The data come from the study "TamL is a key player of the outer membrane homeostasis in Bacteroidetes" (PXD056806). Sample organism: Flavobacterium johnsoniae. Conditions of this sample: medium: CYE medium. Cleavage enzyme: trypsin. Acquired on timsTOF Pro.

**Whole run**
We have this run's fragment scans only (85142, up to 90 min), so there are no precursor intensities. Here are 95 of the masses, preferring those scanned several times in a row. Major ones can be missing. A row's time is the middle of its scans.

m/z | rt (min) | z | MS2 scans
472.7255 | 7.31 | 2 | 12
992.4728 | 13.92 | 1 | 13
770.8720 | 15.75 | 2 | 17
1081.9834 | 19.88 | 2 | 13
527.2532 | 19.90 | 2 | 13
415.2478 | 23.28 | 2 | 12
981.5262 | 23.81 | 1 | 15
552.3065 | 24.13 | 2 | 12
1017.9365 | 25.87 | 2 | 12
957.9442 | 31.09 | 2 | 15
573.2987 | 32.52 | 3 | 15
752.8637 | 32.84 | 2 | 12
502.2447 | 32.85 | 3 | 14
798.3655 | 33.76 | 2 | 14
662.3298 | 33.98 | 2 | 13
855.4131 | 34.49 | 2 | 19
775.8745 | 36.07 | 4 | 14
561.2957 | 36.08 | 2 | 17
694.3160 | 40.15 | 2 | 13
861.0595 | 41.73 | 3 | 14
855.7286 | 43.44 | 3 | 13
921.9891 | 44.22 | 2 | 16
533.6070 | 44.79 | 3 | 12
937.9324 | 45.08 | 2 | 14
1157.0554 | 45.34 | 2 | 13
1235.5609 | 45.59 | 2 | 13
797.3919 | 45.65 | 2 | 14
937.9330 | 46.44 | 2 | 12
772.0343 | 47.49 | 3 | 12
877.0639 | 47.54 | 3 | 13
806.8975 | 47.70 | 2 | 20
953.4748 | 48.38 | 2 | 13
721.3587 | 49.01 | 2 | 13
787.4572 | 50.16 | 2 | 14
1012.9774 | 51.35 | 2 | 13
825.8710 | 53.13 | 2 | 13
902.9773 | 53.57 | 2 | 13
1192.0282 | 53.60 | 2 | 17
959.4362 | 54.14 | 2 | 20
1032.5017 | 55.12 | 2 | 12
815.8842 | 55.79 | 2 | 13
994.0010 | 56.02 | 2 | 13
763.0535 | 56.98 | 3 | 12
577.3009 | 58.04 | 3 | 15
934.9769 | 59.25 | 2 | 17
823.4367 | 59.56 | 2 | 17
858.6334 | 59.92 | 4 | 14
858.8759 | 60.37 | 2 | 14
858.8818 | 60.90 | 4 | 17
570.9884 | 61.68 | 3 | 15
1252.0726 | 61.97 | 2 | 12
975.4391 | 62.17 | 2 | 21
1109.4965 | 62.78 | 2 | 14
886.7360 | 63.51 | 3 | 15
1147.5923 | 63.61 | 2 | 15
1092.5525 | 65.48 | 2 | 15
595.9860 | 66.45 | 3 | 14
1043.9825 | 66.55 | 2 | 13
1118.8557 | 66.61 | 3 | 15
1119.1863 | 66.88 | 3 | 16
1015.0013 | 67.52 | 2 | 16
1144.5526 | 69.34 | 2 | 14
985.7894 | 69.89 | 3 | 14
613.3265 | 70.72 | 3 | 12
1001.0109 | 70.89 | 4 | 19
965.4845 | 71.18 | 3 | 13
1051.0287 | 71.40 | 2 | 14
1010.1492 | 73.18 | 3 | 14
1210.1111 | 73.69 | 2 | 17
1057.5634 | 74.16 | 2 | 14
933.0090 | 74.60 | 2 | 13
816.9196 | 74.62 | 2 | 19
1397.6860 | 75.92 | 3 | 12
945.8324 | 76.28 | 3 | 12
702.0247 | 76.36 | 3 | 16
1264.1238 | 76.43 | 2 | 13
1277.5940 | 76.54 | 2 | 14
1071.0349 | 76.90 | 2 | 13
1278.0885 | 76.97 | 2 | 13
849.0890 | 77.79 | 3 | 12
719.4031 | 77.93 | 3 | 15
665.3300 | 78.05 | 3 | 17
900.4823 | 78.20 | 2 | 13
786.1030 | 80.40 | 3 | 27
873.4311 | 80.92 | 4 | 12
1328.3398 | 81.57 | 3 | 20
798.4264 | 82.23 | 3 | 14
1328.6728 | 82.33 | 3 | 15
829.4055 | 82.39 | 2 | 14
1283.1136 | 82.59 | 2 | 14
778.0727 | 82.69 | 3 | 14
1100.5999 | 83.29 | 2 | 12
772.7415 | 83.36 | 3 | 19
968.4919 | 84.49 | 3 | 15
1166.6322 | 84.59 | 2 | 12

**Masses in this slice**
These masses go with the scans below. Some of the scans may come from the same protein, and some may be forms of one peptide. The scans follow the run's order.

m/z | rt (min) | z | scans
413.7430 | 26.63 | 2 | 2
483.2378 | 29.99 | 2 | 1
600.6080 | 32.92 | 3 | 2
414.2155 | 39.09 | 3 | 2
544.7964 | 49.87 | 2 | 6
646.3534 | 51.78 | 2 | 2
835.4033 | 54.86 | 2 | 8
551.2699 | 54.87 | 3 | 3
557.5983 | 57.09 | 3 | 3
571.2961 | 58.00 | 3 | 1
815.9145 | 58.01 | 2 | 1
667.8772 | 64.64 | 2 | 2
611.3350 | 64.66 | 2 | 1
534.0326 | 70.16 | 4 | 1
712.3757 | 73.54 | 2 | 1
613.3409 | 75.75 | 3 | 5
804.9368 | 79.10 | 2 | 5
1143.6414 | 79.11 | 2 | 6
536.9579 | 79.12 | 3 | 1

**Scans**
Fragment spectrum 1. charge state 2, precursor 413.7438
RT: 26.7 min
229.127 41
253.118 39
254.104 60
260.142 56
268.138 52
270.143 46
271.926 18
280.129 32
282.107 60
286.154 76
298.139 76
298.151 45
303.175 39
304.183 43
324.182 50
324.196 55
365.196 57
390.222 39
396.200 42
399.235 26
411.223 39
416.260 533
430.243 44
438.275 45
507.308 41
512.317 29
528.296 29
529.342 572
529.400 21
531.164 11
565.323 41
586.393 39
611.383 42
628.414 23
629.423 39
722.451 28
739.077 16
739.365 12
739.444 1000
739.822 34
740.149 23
What each peak is:
ion	m/z
y3 +GAR	303.175
y4 +L	416.260
y5 +L	529.342
y6 +V	628.414
y7 +Q[-17.0265]	739.444
b3 +SQ[-17.0265]V	298.139
b4 +L	411.223
y2-NH3	229.127
y3-NH3	286.154
y4-NH3	399.235
y5-NH3	512.317
y6-NH3	611.383
b3-H2O	280.129
a3	270.143
Call: SQ[-17.0265]VLLGAR
Reliability: 70%
Source protein: TonB-dependent receptor, plug (Fjoh_0928, A5FLE9), if the peptide is right

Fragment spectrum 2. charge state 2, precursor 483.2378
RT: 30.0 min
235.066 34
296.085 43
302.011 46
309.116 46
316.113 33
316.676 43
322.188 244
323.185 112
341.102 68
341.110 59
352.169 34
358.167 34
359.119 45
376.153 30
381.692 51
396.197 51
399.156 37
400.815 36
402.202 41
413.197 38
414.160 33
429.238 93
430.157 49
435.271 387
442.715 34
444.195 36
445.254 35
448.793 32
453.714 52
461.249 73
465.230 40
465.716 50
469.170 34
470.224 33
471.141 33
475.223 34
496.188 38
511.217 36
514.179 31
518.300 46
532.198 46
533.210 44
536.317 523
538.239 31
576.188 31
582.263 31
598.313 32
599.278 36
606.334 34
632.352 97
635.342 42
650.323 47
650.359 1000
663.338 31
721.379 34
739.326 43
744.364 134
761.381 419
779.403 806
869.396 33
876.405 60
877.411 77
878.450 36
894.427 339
What each peak is:
ion	m/z
y2 +FR	322.188
y3 +I	435.271
y4 +T	536.317
y5 +N	650.359
y6 +E	779.403
y7 +D	894.427
b3 +ADE	316.113
b4 +N	430.157
y4-H2O	518.300
y5-H2O	632.352
y5-H2O^2+	316.676
y6-NH3^2+	381.692
y7-NH3	877.411
b5-NH3	514.179
int DEN-H2O	341.110
int DEN	359.119
Call: ADENTIFR
Reliability: 99%
Source protein: TonB-dependent receptor, plug (Fjoh_0928, A5FLE9)

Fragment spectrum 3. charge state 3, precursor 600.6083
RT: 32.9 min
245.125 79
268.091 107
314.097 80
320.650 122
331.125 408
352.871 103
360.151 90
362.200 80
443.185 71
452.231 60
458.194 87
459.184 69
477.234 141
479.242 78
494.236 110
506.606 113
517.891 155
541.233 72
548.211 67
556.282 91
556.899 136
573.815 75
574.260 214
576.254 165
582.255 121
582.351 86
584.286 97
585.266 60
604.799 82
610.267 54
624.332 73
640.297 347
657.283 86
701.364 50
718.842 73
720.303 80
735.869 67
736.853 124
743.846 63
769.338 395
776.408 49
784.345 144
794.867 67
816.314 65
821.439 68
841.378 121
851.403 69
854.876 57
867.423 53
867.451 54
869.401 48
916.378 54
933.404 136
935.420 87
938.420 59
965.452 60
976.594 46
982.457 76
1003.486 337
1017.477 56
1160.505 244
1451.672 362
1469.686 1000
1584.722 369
What each peak is:
ion	m/z
y4	362.200
y5 +D	477.234
y6 +Y	640.297
y6^2+	320.650
y7 +Q[+0.9840]	769.338
y9 +NV	982.457
y13	1469.686
y14 +D	1584.722
b3 +TND	331.125
b10	1160.505
y13-H2O	1451.672
y14-NH3^2+	784.345
y15-NH3^2+	841.378
b3-NH3	314.097
b8-NH3^2+	458.194
int PFDKNV	701.364
Call: TNDPFDKNVQ[+0.9840]YDSAGK
Reliability: 40%
Runners-up: TNDPFDKN[+0.9840]VQYDSAGK, probability 40%
Positional isomers that this scan does not fully resolve.
Source protein: TonB-dependent receptor, plug (Fjoh_0928, A5FLE9), if the peptide is right

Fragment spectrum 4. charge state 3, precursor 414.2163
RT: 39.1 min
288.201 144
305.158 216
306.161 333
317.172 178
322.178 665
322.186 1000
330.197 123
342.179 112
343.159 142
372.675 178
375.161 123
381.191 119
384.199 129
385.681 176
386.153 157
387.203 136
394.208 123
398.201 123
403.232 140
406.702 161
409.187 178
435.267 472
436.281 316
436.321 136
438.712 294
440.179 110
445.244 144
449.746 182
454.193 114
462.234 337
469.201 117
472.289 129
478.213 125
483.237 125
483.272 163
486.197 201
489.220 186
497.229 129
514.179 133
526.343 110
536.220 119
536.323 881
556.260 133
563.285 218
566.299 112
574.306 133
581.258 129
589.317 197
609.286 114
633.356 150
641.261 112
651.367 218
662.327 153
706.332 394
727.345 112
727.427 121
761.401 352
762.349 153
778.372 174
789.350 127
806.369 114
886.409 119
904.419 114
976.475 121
Against scan 2, this peptide measures about 275.17 Da heavier. The peaks in common include scan 2's y2, y3 and y4.
What each peak is:
ion	m/z
y2 +FR	322.186
y3 +I	435.267
y4 +T	536.323
y8^2+	483.237
b4	462.234
b7 +ENT	806.369
y2-NH3	305.158
y5-NH3^2+	317.172
y6-H2O	761.401
y7-H2O^2+	438.712
b7-NH3	789.350
a7	778.372
Call: FKADENTIFR
Reliability: 99%
Source protein: TonB-dependent receptor, plug (Fjoh_0928, A5FLE9)

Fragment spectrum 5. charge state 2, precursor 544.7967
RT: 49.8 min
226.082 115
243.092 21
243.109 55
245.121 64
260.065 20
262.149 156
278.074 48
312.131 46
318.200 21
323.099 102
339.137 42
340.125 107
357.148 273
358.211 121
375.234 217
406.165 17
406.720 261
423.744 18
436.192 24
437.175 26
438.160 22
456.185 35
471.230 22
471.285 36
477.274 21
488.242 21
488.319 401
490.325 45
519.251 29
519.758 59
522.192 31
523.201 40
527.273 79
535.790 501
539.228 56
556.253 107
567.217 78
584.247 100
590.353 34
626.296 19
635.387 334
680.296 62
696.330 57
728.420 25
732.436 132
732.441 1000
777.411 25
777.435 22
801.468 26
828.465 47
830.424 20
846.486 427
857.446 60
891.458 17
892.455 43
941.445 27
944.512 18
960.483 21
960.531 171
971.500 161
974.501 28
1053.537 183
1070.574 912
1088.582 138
What each peak is:
ion	m/z
y2 +SR	262.149
y3 +I	375.234
y4 +L	488.319
y5 +F	635.387
y5^2+	318.200
y6 +P	732.441
y7 +N	846.486
y7^2+	423.744
y8 +N	960.531
b2 +QN	243.109
b3 +N	357.148
y2-NH3	245.121
y3-NH3	358.211
y4-NH3	471.285
y7-H2O	828.465
b2-NH3	226.082
b3-H2O	339.137
b3-NH3	340.125
b4-H2O	436.192
b4-NH3	437.175
b5-NH3	584.247
parent-H2O^2+	535.790
parent	1088.582
Call: QNNPFLISR
Reliability: 99%
Source protein: TonB-dependent receptor, plug (Fjoh_0928, A5FLE9)

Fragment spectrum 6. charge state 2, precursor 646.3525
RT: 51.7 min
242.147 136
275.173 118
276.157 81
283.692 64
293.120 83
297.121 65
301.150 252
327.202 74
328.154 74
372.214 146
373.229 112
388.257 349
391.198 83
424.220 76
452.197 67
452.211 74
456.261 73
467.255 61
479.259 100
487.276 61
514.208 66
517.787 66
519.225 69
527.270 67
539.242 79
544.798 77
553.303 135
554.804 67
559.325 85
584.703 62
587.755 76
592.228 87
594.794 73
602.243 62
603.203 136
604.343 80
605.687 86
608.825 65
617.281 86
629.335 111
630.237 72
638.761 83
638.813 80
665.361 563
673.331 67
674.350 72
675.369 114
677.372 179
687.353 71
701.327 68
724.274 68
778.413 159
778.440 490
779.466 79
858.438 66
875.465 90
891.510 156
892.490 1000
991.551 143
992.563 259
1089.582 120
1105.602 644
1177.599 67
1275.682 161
What each peak is:
ion	m/z
y2 +QK	275.173
y3 +I	388.257
y5 +NY	665.361
y6 +L	778.440
y7 +N	892.490
y8 +V	991.551
y9 +N	1105.602
y9^2+	553.303
b3 +SVN	301.150
y7-NH3	875.465
y9-NH3^2+	544.798
int VNL	327.202
int LNY	391.198
Call: SVNVNLNYIQK
Reliability: 99%
Source protein: TonB-dependent receptor, plug (Fjoh_0928, A5FLE9)

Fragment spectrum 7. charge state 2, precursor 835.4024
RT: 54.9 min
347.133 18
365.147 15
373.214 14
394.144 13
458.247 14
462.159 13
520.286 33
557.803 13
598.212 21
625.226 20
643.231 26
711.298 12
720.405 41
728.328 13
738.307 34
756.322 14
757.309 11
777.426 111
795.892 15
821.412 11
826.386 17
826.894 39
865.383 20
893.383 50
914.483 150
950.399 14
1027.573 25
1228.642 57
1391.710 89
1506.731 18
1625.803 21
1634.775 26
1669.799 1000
What each peak is:
ion	m/z
y3 +TPR	373.214
y4 +F	520.286
y6 +SI	720.405
y7 +G	777.426
y8 +H	914.483
y9 +I	1027.573
y10^2+ +S	557.803
y11 +N	1228.642
y12 +Y	1391.710
y13 +D	1506.731
b5	643.231
b6 +I	756.322
b7 +H	893.383
b8 +G	950.399
b5-H2O	625.226
b6-H2O	738.307
a6	728.328
a7	865.383
parent-H2O^2+	826.386
parent-NH3^2+	826.894
parent	1669.799
int YNS-H2O	347.133
int YNS	365.147
Call: YDYNSIHGSIFTPR
Reliability: 99%
Source protein: TonB-dependent receptor, plug (Fjoh_0928, A5FLE9)

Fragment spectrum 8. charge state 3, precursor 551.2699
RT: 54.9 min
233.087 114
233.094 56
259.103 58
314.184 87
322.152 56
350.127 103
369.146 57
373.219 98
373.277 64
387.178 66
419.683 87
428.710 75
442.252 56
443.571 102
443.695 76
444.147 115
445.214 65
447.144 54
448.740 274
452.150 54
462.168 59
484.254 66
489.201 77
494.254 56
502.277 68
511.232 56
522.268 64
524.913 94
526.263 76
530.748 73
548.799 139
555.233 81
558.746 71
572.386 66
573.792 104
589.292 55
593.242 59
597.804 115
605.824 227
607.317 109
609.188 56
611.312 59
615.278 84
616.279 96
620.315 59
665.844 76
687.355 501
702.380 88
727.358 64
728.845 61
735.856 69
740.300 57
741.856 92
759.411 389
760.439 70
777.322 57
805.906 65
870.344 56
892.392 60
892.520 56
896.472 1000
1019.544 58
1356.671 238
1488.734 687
Relative to scan 7, this peptide measures about 18.00 Da lighter. Shared peaks include that scan's y3. Moved by the same mass, divided by the ion's charge: scan 7's y7 to 759.411, y8 to 896.472, y10^2+ to 548.799, y13 to 1488.734.
What each peak is:
ion	m/z
y3 +TPR	373.219
y6 +S[-18.0106]IF	702.380
y7 +G	759.411
y8 +H	896.472
y8^2+	448.740
y10^2+ +SI	548.799
y11^2+ +N	605.824
y12^2+ +Y	687.355
y13 +D	1488.734
y4-H2O	502.277
y12-NH3	1356.671
y13-H2O^2+	735.856
Call: YDYNSIHGS[-18.0106]IFTPR
Reliability: 60%
Runners-up: YDYNSIHGSIFT[-18.0106]PR, probability 20%
Positional isomers that this scan does not fully resolve.
Source protein: TonB-dependent receptor, plug (Fjoh_0928, A5FLE9), if the peptide is right

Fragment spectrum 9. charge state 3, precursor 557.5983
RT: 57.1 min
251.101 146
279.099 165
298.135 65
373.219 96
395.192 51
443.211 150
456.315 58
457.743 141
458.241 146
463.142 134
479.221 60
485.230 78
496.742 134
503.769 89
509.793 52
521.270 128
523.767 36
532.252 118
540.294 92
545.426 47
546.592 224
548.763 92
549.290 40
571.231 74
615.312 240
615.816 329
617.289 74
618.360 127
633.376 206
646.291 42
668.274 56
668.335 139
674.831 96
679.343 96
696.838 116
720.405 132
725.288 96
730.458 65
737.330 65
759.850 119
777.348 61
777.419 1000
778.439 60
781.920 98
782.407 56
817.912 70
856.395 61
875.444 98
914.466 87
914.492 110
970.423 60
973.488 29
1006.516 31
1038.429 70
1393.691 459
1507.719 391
Against scan 7, this peptide measures about 0.98 Da heavier. The peaks in common include that scan's y3, y6, y7 and y8. Shifted by that mass: that scan's y13 to 1507.719.
What each peak is:
ion	m/z
y3 +TPR	373.219
y5 +IF	633.376
y6 +S	720.405
y7 +G	777.419
y8 +H	914.492
y8^2+	457.743
y11^2+ +N[+0.9840]SI	615.312
y12^2+ +Y	696.838
y13 +D	1507.719
b2 +YD	279.099
b9	1038.429
y10-NH3^2+	549.290
a2	251.101
y8^2+ iso1	458.241
y11^2+ iso1	615.816
Call: YDYN[+0.9840]SIHGSIFTPR
Reliability: 95%
Source protein: TonB-dependent receptor, plug (Fjoh_0928, A5FLE9)

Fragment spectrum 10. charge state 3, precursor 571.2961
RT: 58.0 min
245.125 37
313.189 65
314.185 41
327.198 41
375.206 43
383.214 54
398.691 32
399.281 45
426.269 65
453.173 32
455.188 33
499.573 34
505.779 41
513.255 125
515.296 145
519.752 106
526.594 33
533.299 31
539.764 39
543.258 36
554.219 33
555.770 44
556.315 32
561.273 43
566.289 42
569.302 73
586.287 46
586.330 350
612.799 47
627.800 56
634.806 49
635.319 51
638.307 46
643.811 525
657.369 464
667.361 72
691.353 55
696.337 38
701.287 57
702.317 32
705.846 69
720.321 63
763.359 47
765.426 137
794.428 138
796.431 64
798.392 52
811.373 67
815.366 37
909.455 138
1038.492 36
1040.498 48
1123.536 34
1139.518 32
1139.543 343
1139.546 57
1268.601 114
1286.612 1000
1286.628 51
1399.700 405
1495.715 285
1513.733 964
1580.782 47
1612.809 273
What each peak is:
ion	m/z
y5	515.296
y6 +A	586.330
y7 +A	657.369
y8 +H	794.428
y9 +D	909.455
y10 +E	1038.492
y10^2+	519.752
y11 +T	1139.543
y12 +F	1286.612
y12^2+	643.811
y13 +L	1399.700
y14 +N	1513.733
y15 +V	1612.809
b3 +VVN	313.189
b4 +L	426.269
y2-NH3	245.125
y6-NH3	569.302
y11-H2O^2+	561.273
y12-H2O	1268.601
y12-H2O^2+	634.806
y13-H2O^2+	691.353
y15-NH3^2+	798.392
b5-NH3	556.315
int NLF	375.206
int EDHA	453.173
Call: VVNLFTEDHAALT[-18.0106]GSR
Reliability: 70%
Runners-up: VVNLFTEDHAALTGS[-18.0106]R, probability 15%
Positional isomers that this scan does not fully resolve.
Source protein: TonB-dependent receptor, plug (Fjoh_0928, A5FLE9)

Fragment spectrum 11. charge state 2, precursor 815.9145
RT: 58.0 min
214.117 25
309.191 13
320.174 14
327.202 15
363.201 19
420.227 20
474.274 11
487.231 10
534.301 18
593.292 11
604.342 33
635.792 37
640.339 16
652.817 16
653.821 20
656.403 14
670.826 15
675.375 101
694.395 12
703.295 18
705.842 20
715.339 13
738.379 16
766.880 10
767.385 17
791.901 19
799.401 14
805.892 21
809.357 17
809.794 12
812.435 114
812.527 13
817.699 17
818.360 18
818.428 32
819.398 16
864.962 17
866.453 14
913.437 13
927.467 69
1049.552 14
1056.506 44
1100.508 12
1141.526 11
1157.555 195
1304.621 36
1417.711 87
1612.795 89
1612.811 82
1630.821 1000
What each peak is:
ion	m/z
y4	420.227
y6 +AL	604.342
y7 +A	675.375
y8 +H	812.435
y9 +D	927.467
y10 +E	1056.506
y11 +T	1157.555
y12 +F	1304.621
y12^2+	652.817
y13 +L	1417.711
b2 +VN	214.117
b3 +L	327.202
b4 +F	474.274
b7 +TED	819.398
b3-H2O	309.191
parent	1630.821
Call: VNLFTEDHAALTGSR
Reliability: 99%
Source protein: TonB-dependent receptor, plug (Fjoh_0928, A5FLE9)

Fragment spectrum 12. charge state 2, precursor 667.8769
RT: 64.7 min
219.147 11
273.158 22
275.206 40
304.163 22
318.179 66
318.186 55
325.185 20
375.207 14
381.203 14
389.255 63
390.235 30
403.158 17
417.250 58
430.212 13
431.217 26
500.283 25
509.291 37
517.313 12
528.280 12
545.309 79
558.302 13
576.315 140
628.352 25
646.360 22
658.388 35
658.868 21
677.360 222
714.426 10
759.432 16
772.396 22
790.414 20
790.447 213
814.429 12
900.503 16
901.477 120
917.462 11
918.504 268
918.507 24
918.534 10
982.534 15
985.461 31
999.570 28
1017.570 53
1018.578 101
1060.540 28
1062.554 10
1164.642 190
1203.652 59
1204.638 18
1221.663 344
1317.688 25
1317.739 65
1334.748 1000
What each peak is:
ion	m/z
y2 +KK	275.206
y3 +D	390.235
y4 +W	576.315
y5 +T	677.360
y6 +L	790.447
y7 +Q	918.504
y8 +V	1017.570
y8^2+	509.291
y9 +F	1164.642
y10 +G	1221.663
b3 +IGF	318.179
b4 +V	417.250
b5 +Q	545.309
b6 +L	658.388
b7 +T	759.432
b9 +WD	1060.540
y4-H2O	558.302
y7-H2O	900.503
y7-NH3	901.477
y8-H2O	999.570
y8-H2O^2+	500.283
y10-H2O	1203.652
y10-NH3	1204.638
b5-NH3	528.280
a4	389.255
a5	517.313
parent-H2O^2+	658.868
parent	1334.748
int WDK	430.212
Call: IGFVQLTWDKK
Reliability: 99%
Source protein: TonB-dependent receptor, plug (Fjoh_0928, A5FLE9)

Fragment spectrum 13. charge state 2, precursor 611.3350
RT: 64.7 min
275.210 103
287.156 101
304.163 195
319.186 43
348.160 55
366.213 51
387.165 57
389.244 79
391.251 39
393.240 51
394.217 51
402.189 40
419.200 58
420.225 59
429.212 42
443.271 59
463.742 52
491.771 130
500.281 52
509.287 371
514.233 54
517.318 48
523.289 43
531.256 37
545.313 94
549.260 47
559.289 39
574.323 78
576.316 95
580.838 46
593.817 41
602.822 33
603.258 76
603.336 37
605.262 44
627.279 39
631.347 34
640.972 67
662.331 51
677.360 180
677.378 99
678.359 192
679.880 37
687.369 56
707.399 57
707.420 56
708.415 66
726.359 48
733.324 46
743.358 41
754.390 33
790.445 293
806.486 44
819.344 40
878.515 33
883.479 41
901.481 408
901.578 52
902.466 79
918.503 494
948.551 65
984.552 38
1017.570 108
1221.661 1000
Compared with scan 12, the neutral mass is about 113.08 Da lighter. The peaks in common include that scan's y2, y4, y5, y6, y7, y8 and y8^2+. Moved by the same mass: that scan's b4 to 304.163 (b3 here), b6 to 545.313 (b5 here).
What each peak is:
ion	m/z
y2 +KK	275.210
y4 +WD	576.316
y5 +T	677.360
y6 +L	790.445
y7 +Q	918.503
y8 +V	1017.570
y8^2+	509.287
b3 +GFV	304.163
b5 +QL	545.313
y4-NH3	559.289
y7-NH3	901.481
y8-H2O^2+	500.281
parent-NH3^2+	602.822
parent	1221.661
int TWDK	531.256
Call: GFVQLTWDKK
Reliability: 99%
Source protein: TonB-dependent receptor, plug (Fjoh_0928, A5FLE9)

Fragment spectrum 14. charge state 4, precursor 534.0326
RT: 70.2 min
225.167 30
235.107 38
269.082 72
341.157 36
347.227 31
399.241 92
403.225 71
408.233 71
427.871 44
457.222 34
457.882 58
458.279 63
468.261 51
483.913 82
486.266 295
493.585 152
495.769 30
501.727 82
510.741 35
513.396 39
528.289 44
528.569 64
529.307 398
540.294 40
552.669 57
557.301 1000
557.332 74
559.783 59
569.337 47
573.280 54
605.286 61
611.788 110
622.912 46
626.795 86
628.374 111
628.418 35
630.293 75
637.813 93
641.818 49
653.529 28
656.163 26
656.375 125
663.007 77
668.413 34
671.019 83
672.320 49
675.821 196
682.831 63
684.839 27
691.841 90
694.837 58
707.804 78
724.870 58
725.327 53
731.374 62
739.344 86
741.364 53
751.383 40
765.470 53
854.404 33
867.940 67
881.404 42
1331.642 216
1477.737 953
What each peak is:
ion	m/z
y4	569.337
y5 +V	668.413
y6 +P	765.470
y10^3+	427.871
y12 +PV	1477.737
y15^2+ +SAV	867.940
b3 +RLE	399.241
b4 +S	486.266
b5 +A	557.301
b6 +V	656.375
b10^2+	559.783
b12^2+ +YS	684.839
b17^3+	663.007
b4-H2O	468.261
b9-NH3^2+	501.727
b12-H2O^2+	675.821
a5	529.307
a6	628.374
Call: RLESAVPVEVYSPVFFKK plus a calcium ion in place of two protons (+37.947 Da), site not determined
Reliability: 90%
Source protein: TonB-dependent receptor, plug (Fjoh_0928, A5FLE9)

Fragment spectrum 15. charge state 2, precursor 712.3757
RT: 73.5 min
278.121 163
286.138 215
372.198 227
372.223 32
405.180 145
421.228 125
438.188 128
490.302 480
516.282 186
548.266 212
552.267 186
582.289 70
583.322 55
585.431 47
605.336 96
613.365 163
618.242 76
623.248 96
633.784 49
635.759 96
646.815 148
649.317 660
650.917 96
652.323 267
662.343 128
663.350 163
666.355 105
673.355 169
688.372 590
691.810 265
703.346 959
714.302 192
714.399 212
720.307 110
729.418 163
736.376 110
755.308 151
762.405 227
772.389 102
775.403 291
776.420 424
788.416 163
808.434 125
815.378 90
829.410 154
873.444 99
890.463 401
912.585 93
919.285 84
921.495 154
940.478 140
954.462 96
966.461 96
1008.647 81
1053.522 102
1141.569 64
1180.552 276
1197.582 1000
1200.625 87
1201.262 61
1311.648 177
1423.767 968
What each peak is:
ion	m/z
y4	552.267
y5 +P	649.317
y6 +L	762.405
y7 +Q	890.463
y8 +Y	1053.522
y10 +GS	1197.582
b6	662.343
y7-NH3	873.444
y10-NH3	1180.552
b5-H2O	516.282
Call: LIGSYQLPFEEK
Reliability: 99%
Source protein: TonB-dependent receptor, plug (Fjoh_0928, A5FLE9)

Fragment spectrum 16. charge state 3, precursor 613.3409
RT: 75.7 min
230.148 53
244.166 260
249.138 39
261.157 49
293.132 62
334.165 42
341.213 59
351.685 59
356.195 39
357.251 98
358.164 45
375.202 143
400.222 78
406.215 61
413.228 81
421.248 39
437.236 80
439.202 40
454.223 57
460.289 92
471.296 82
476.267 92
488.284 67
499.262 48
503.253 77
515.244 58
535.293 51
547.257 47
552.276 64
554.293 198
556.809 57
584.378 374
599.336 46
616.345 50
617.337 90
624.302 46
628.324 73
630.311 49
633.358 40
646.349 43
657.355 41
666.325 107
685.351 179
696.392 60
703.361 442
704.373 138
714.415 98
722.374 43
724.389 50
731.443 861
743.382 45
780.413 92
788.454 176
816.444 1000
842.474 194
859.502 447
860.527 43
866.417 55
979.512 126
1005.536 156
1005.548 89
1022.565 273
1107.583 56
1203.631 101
What each peak is:
ion	m/z
y2 +PK	244.166
y3 +I	357.251
y4 +N	471.296
y5 +L	584.378
y6 +F	731.443
y7 +Q	859.502
y8 +Y	1022.565
b2 +TK	230.148
b6	646.349
b7 +G	703.361
b8 +I	816.444
b9 +Y	979.512
b10 +Q	1107.583
b10^2+	554.293
y6-NH3	714.415
y7-NH3	842.474
y8-NH3	1005.536
b5-H2O	515.244
b6-H2O	628.324
b7-H2O	685.351
a8	788.454
int FLN	375.202
int FLNI	488.284
Call: TKTDSLGIYQFLNIPK
Reliability: 99%
Source protein: TonB-dependent receptor, plug (Fjoh_0928, A5FLE9)

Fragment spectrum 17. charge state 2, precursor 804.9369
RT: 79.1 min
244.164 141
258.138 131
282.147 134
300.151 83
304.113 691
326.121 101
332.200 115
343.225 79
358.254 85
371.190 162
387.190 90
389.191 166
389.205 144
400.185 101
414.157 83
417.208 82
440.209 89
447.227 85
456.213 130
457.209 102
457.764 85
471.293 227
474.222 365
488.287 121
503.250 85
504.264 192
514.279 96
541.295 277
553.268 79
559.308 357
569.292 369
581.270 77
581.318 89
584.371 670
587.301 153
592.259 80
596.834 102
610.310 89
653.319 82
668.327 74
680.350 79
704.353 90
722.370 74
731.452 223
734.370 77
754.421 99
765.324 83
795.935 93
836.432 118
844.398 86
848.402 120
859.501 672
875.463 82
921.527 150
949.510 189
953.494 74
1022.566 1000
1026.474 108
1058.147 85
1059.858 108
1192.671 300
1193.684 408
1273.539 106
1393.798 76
Compared with scan 16, this peptide measures about 229.14 Da lighter. The peaks in common include scan 16's y2, y4, y5, y6, y7 and y8. Moved by the same mass: scan 16's b7 to 474.222 (b5 here), b8 to 587.301 (b6 here).
What each peak is:
ion	m/z
y2 +PK	244.164
y4 +NI	471.293
y5 +L	584.371
y6 +F	731.452
y7 +Q	859.501
y8 +Y	1022.566
y10 +GI	1192.671
y10^2+	596.834
y13^2+ +DSL	754.421
b3 +TDS	304.113
b5 +LG	474.222
b6 +I	587.301
b5-H2O	456.213
b6-H2O	569.292
a6	559.308
parent-H2O^2+	795.935
int FLNI	488.287
y10 iso1	1193.684
Call: TDSLGIYQFLNIPK
Reliability: 99%
Source protein: TonB-dependent receptor, plug (Fjoh_0928, A5FLE9)

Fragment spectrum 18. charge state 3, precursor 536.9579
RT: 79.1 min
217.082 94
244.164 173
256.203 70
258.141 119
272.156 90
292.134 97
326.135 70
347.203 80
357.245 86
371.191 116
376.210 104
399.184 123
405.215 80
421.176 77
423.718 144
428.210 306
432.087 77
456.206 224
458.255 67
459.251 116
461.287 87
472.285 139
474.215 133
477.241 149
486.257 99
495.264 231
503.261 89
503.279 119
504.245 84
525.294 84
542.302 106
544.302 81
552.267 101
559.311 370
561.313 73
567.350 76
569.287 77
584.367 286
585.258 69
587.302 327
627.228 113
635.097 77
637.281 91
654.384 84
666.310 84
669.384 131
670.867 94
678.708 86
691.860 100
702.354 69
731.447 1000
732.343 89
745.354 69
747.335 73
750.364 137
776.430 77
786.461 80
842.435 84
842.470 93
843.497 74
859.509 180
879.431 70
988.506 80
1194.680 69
The same neutral mass as scan 17, at another charge and at about the same time. Shared peaks include that scan's b5, b6, y2, y5, y6 and y7.
What each peak is:
ion	m/z
y2 +PK	244.164
y3 +I	357.245
y5 +LN	584.367
y6 +F	731.447
y7 +Q	859.509
b2 +TD	217.082
b5 +SLG	474.215
b6 +I	587.302
b7 +Y	750.364
y5-NH3	567.350
y7-NH3	842.470
y8-NH3^2+	503.279
b4-H2O	399.184
b5-H2O	456.206
b6-H2O	569.287
b7-H2O	732.343
int IYQ	405.215
int QFLN	503.261
Call: TDSLGIYQFLNIPK
Reliability: 99%
Source protein: TonB-dependent receptor, plug (Fjoh_0928, A5FLE9)

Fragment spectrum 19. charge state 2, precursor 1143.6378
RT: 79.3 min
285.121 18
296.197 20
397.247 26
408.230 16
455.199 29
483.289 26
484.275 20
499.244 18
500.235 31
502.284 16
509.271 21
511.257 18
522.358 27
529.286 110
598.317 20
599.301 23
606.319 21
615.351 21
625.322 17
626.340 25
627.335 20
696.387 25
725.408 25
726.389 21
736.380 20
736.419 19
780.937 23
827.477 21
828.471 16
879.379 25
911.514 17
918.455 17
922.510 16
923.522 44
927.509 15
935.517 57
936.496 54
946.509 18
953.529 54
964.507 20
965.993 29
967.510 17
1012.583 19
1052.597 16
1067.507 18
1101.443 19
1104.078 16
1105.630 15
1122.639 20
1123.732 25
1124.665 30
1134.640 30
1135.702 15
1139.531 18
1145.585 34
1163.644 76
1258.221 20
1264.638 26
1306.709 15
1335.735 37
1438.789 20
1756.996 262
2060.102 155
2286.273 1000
What each peak is:
ion	m/z
y3 +NFK	408.230
y4 +T	509.271
y10	1163.644
y14^2+	780.937
y16 +PV	1756.996
y17^2+ +S	922.510
y19 +TN[+0.9840]	2060.102
b6	627.335
b9 +VVQ	953.529
b9-H2O	935.517
b11-H2O	1105.630
parent-H2O^2+	1134.640
parent	2286.273
int PVV	296.197
Call: IITN[+0.9840]SPVVQGINISLLNTNFK
Reliability: 95%
Source protein: TonB-dependent receptor, plug (Fjoh_0928, A5FLE9)

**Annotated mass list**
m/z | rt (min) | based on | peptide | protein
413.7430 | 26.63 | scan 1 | SQ[-17.0265]VLLGAR (uncertain) | TonB-dependent receptor, plug (A5FLE9), if the peptide is right
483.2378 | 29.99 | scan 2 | ADENTIFR | TonB-dependent receptor, plug (A5FLE9)
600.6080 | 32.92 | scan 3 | TNDPFDKNVQ[+0.9840]YDSAGK (only a guess) | TonB-dependent receptor, plug (A5FLE9), if the peptide is right
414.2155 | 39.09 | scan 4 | FKADENTIFR | TonB-dependent receptor, plug (A5FLE9)
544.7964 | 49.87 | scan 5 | QNNPFLISR | TonB-dependent receptor, plug (A5FLE9)
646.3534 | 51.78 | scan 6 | SVNVNLNYIQK | TonB-dependent receptor, plug (A5FLE9)
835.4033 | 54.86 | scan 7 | YDYNSIHGSIFTPR | TonB-dependent receptor, plug (A5FLE9)
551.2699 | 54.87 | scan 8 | YDYNSIHGS[-18.0106]IFTPR (uncertain) | TonB-dependent receptor, plug (A5FLE9), if the peptide is right
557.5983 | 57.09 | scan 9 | YDYN[+0.9840]SIHGSIFTPR | TonB-dependent receptor, plug (A5FLE9)
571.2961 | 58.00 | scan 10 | VVNLFTEDHAALT[-18.0106]GSR (site uncertain) | TonB-dependent receptor, plug (A5FLE9)
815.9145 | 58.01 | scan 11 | VNLFTEDHAALTGSR | TonB-dependent receptor, plug (A5FLE9)
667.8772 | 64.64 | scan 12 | IGFVQLTWDKK | TonB-dependent receptor, plug (A5FLE9)
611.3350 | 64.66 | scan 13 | GFVQLTWDKK | TonB-dependent receptor, plug (A5FLE9)
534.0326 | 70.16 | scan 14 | RLESAVPVEVYSPVFFKK, carrying a calcium ion in place of two protons (+37.947 Da) at an undetermined site | TonB-dependent receptor, plug (A5FLE9)
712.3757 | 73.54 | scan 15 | LIGSYQLPFEEK | TonB-dependent receptor, plug (A5FLE9)
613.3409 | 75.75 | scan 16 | TKTDSLGIYQFLNIPK | TonB-dependent receptor, plug (A5FLE9)
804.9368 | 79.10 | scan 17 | TDSLGIYQFLNIPK | TonB-dependent receptor, plug (A5FLE9)
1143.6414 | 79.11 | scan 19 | IITN[+0.9840]SPVVQGINISLLNTNFK | TonB-dependent receptor, plug (A5FLE9)
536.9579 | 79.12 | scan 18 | TDSLGIYQFLNIPK | TonB-dependent receptor, plug (A5FLE9)

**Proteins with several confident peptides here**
- Scans 2, 4, 5, 6, 7, 9, 10, 11, 12, 13, 14, 15, 16, 17, 18 and 19: 14 peptides of TonB-dependent receptor, plug (Fjoh_0928, A5FLE9). These scans cover residues 25-61, 115-132, 348-359, 386-396, 451-464, 469-478, 487-502, 515-525 and 690-698 of its 750 residues. Scans 1, 3 and 8 may belong here too.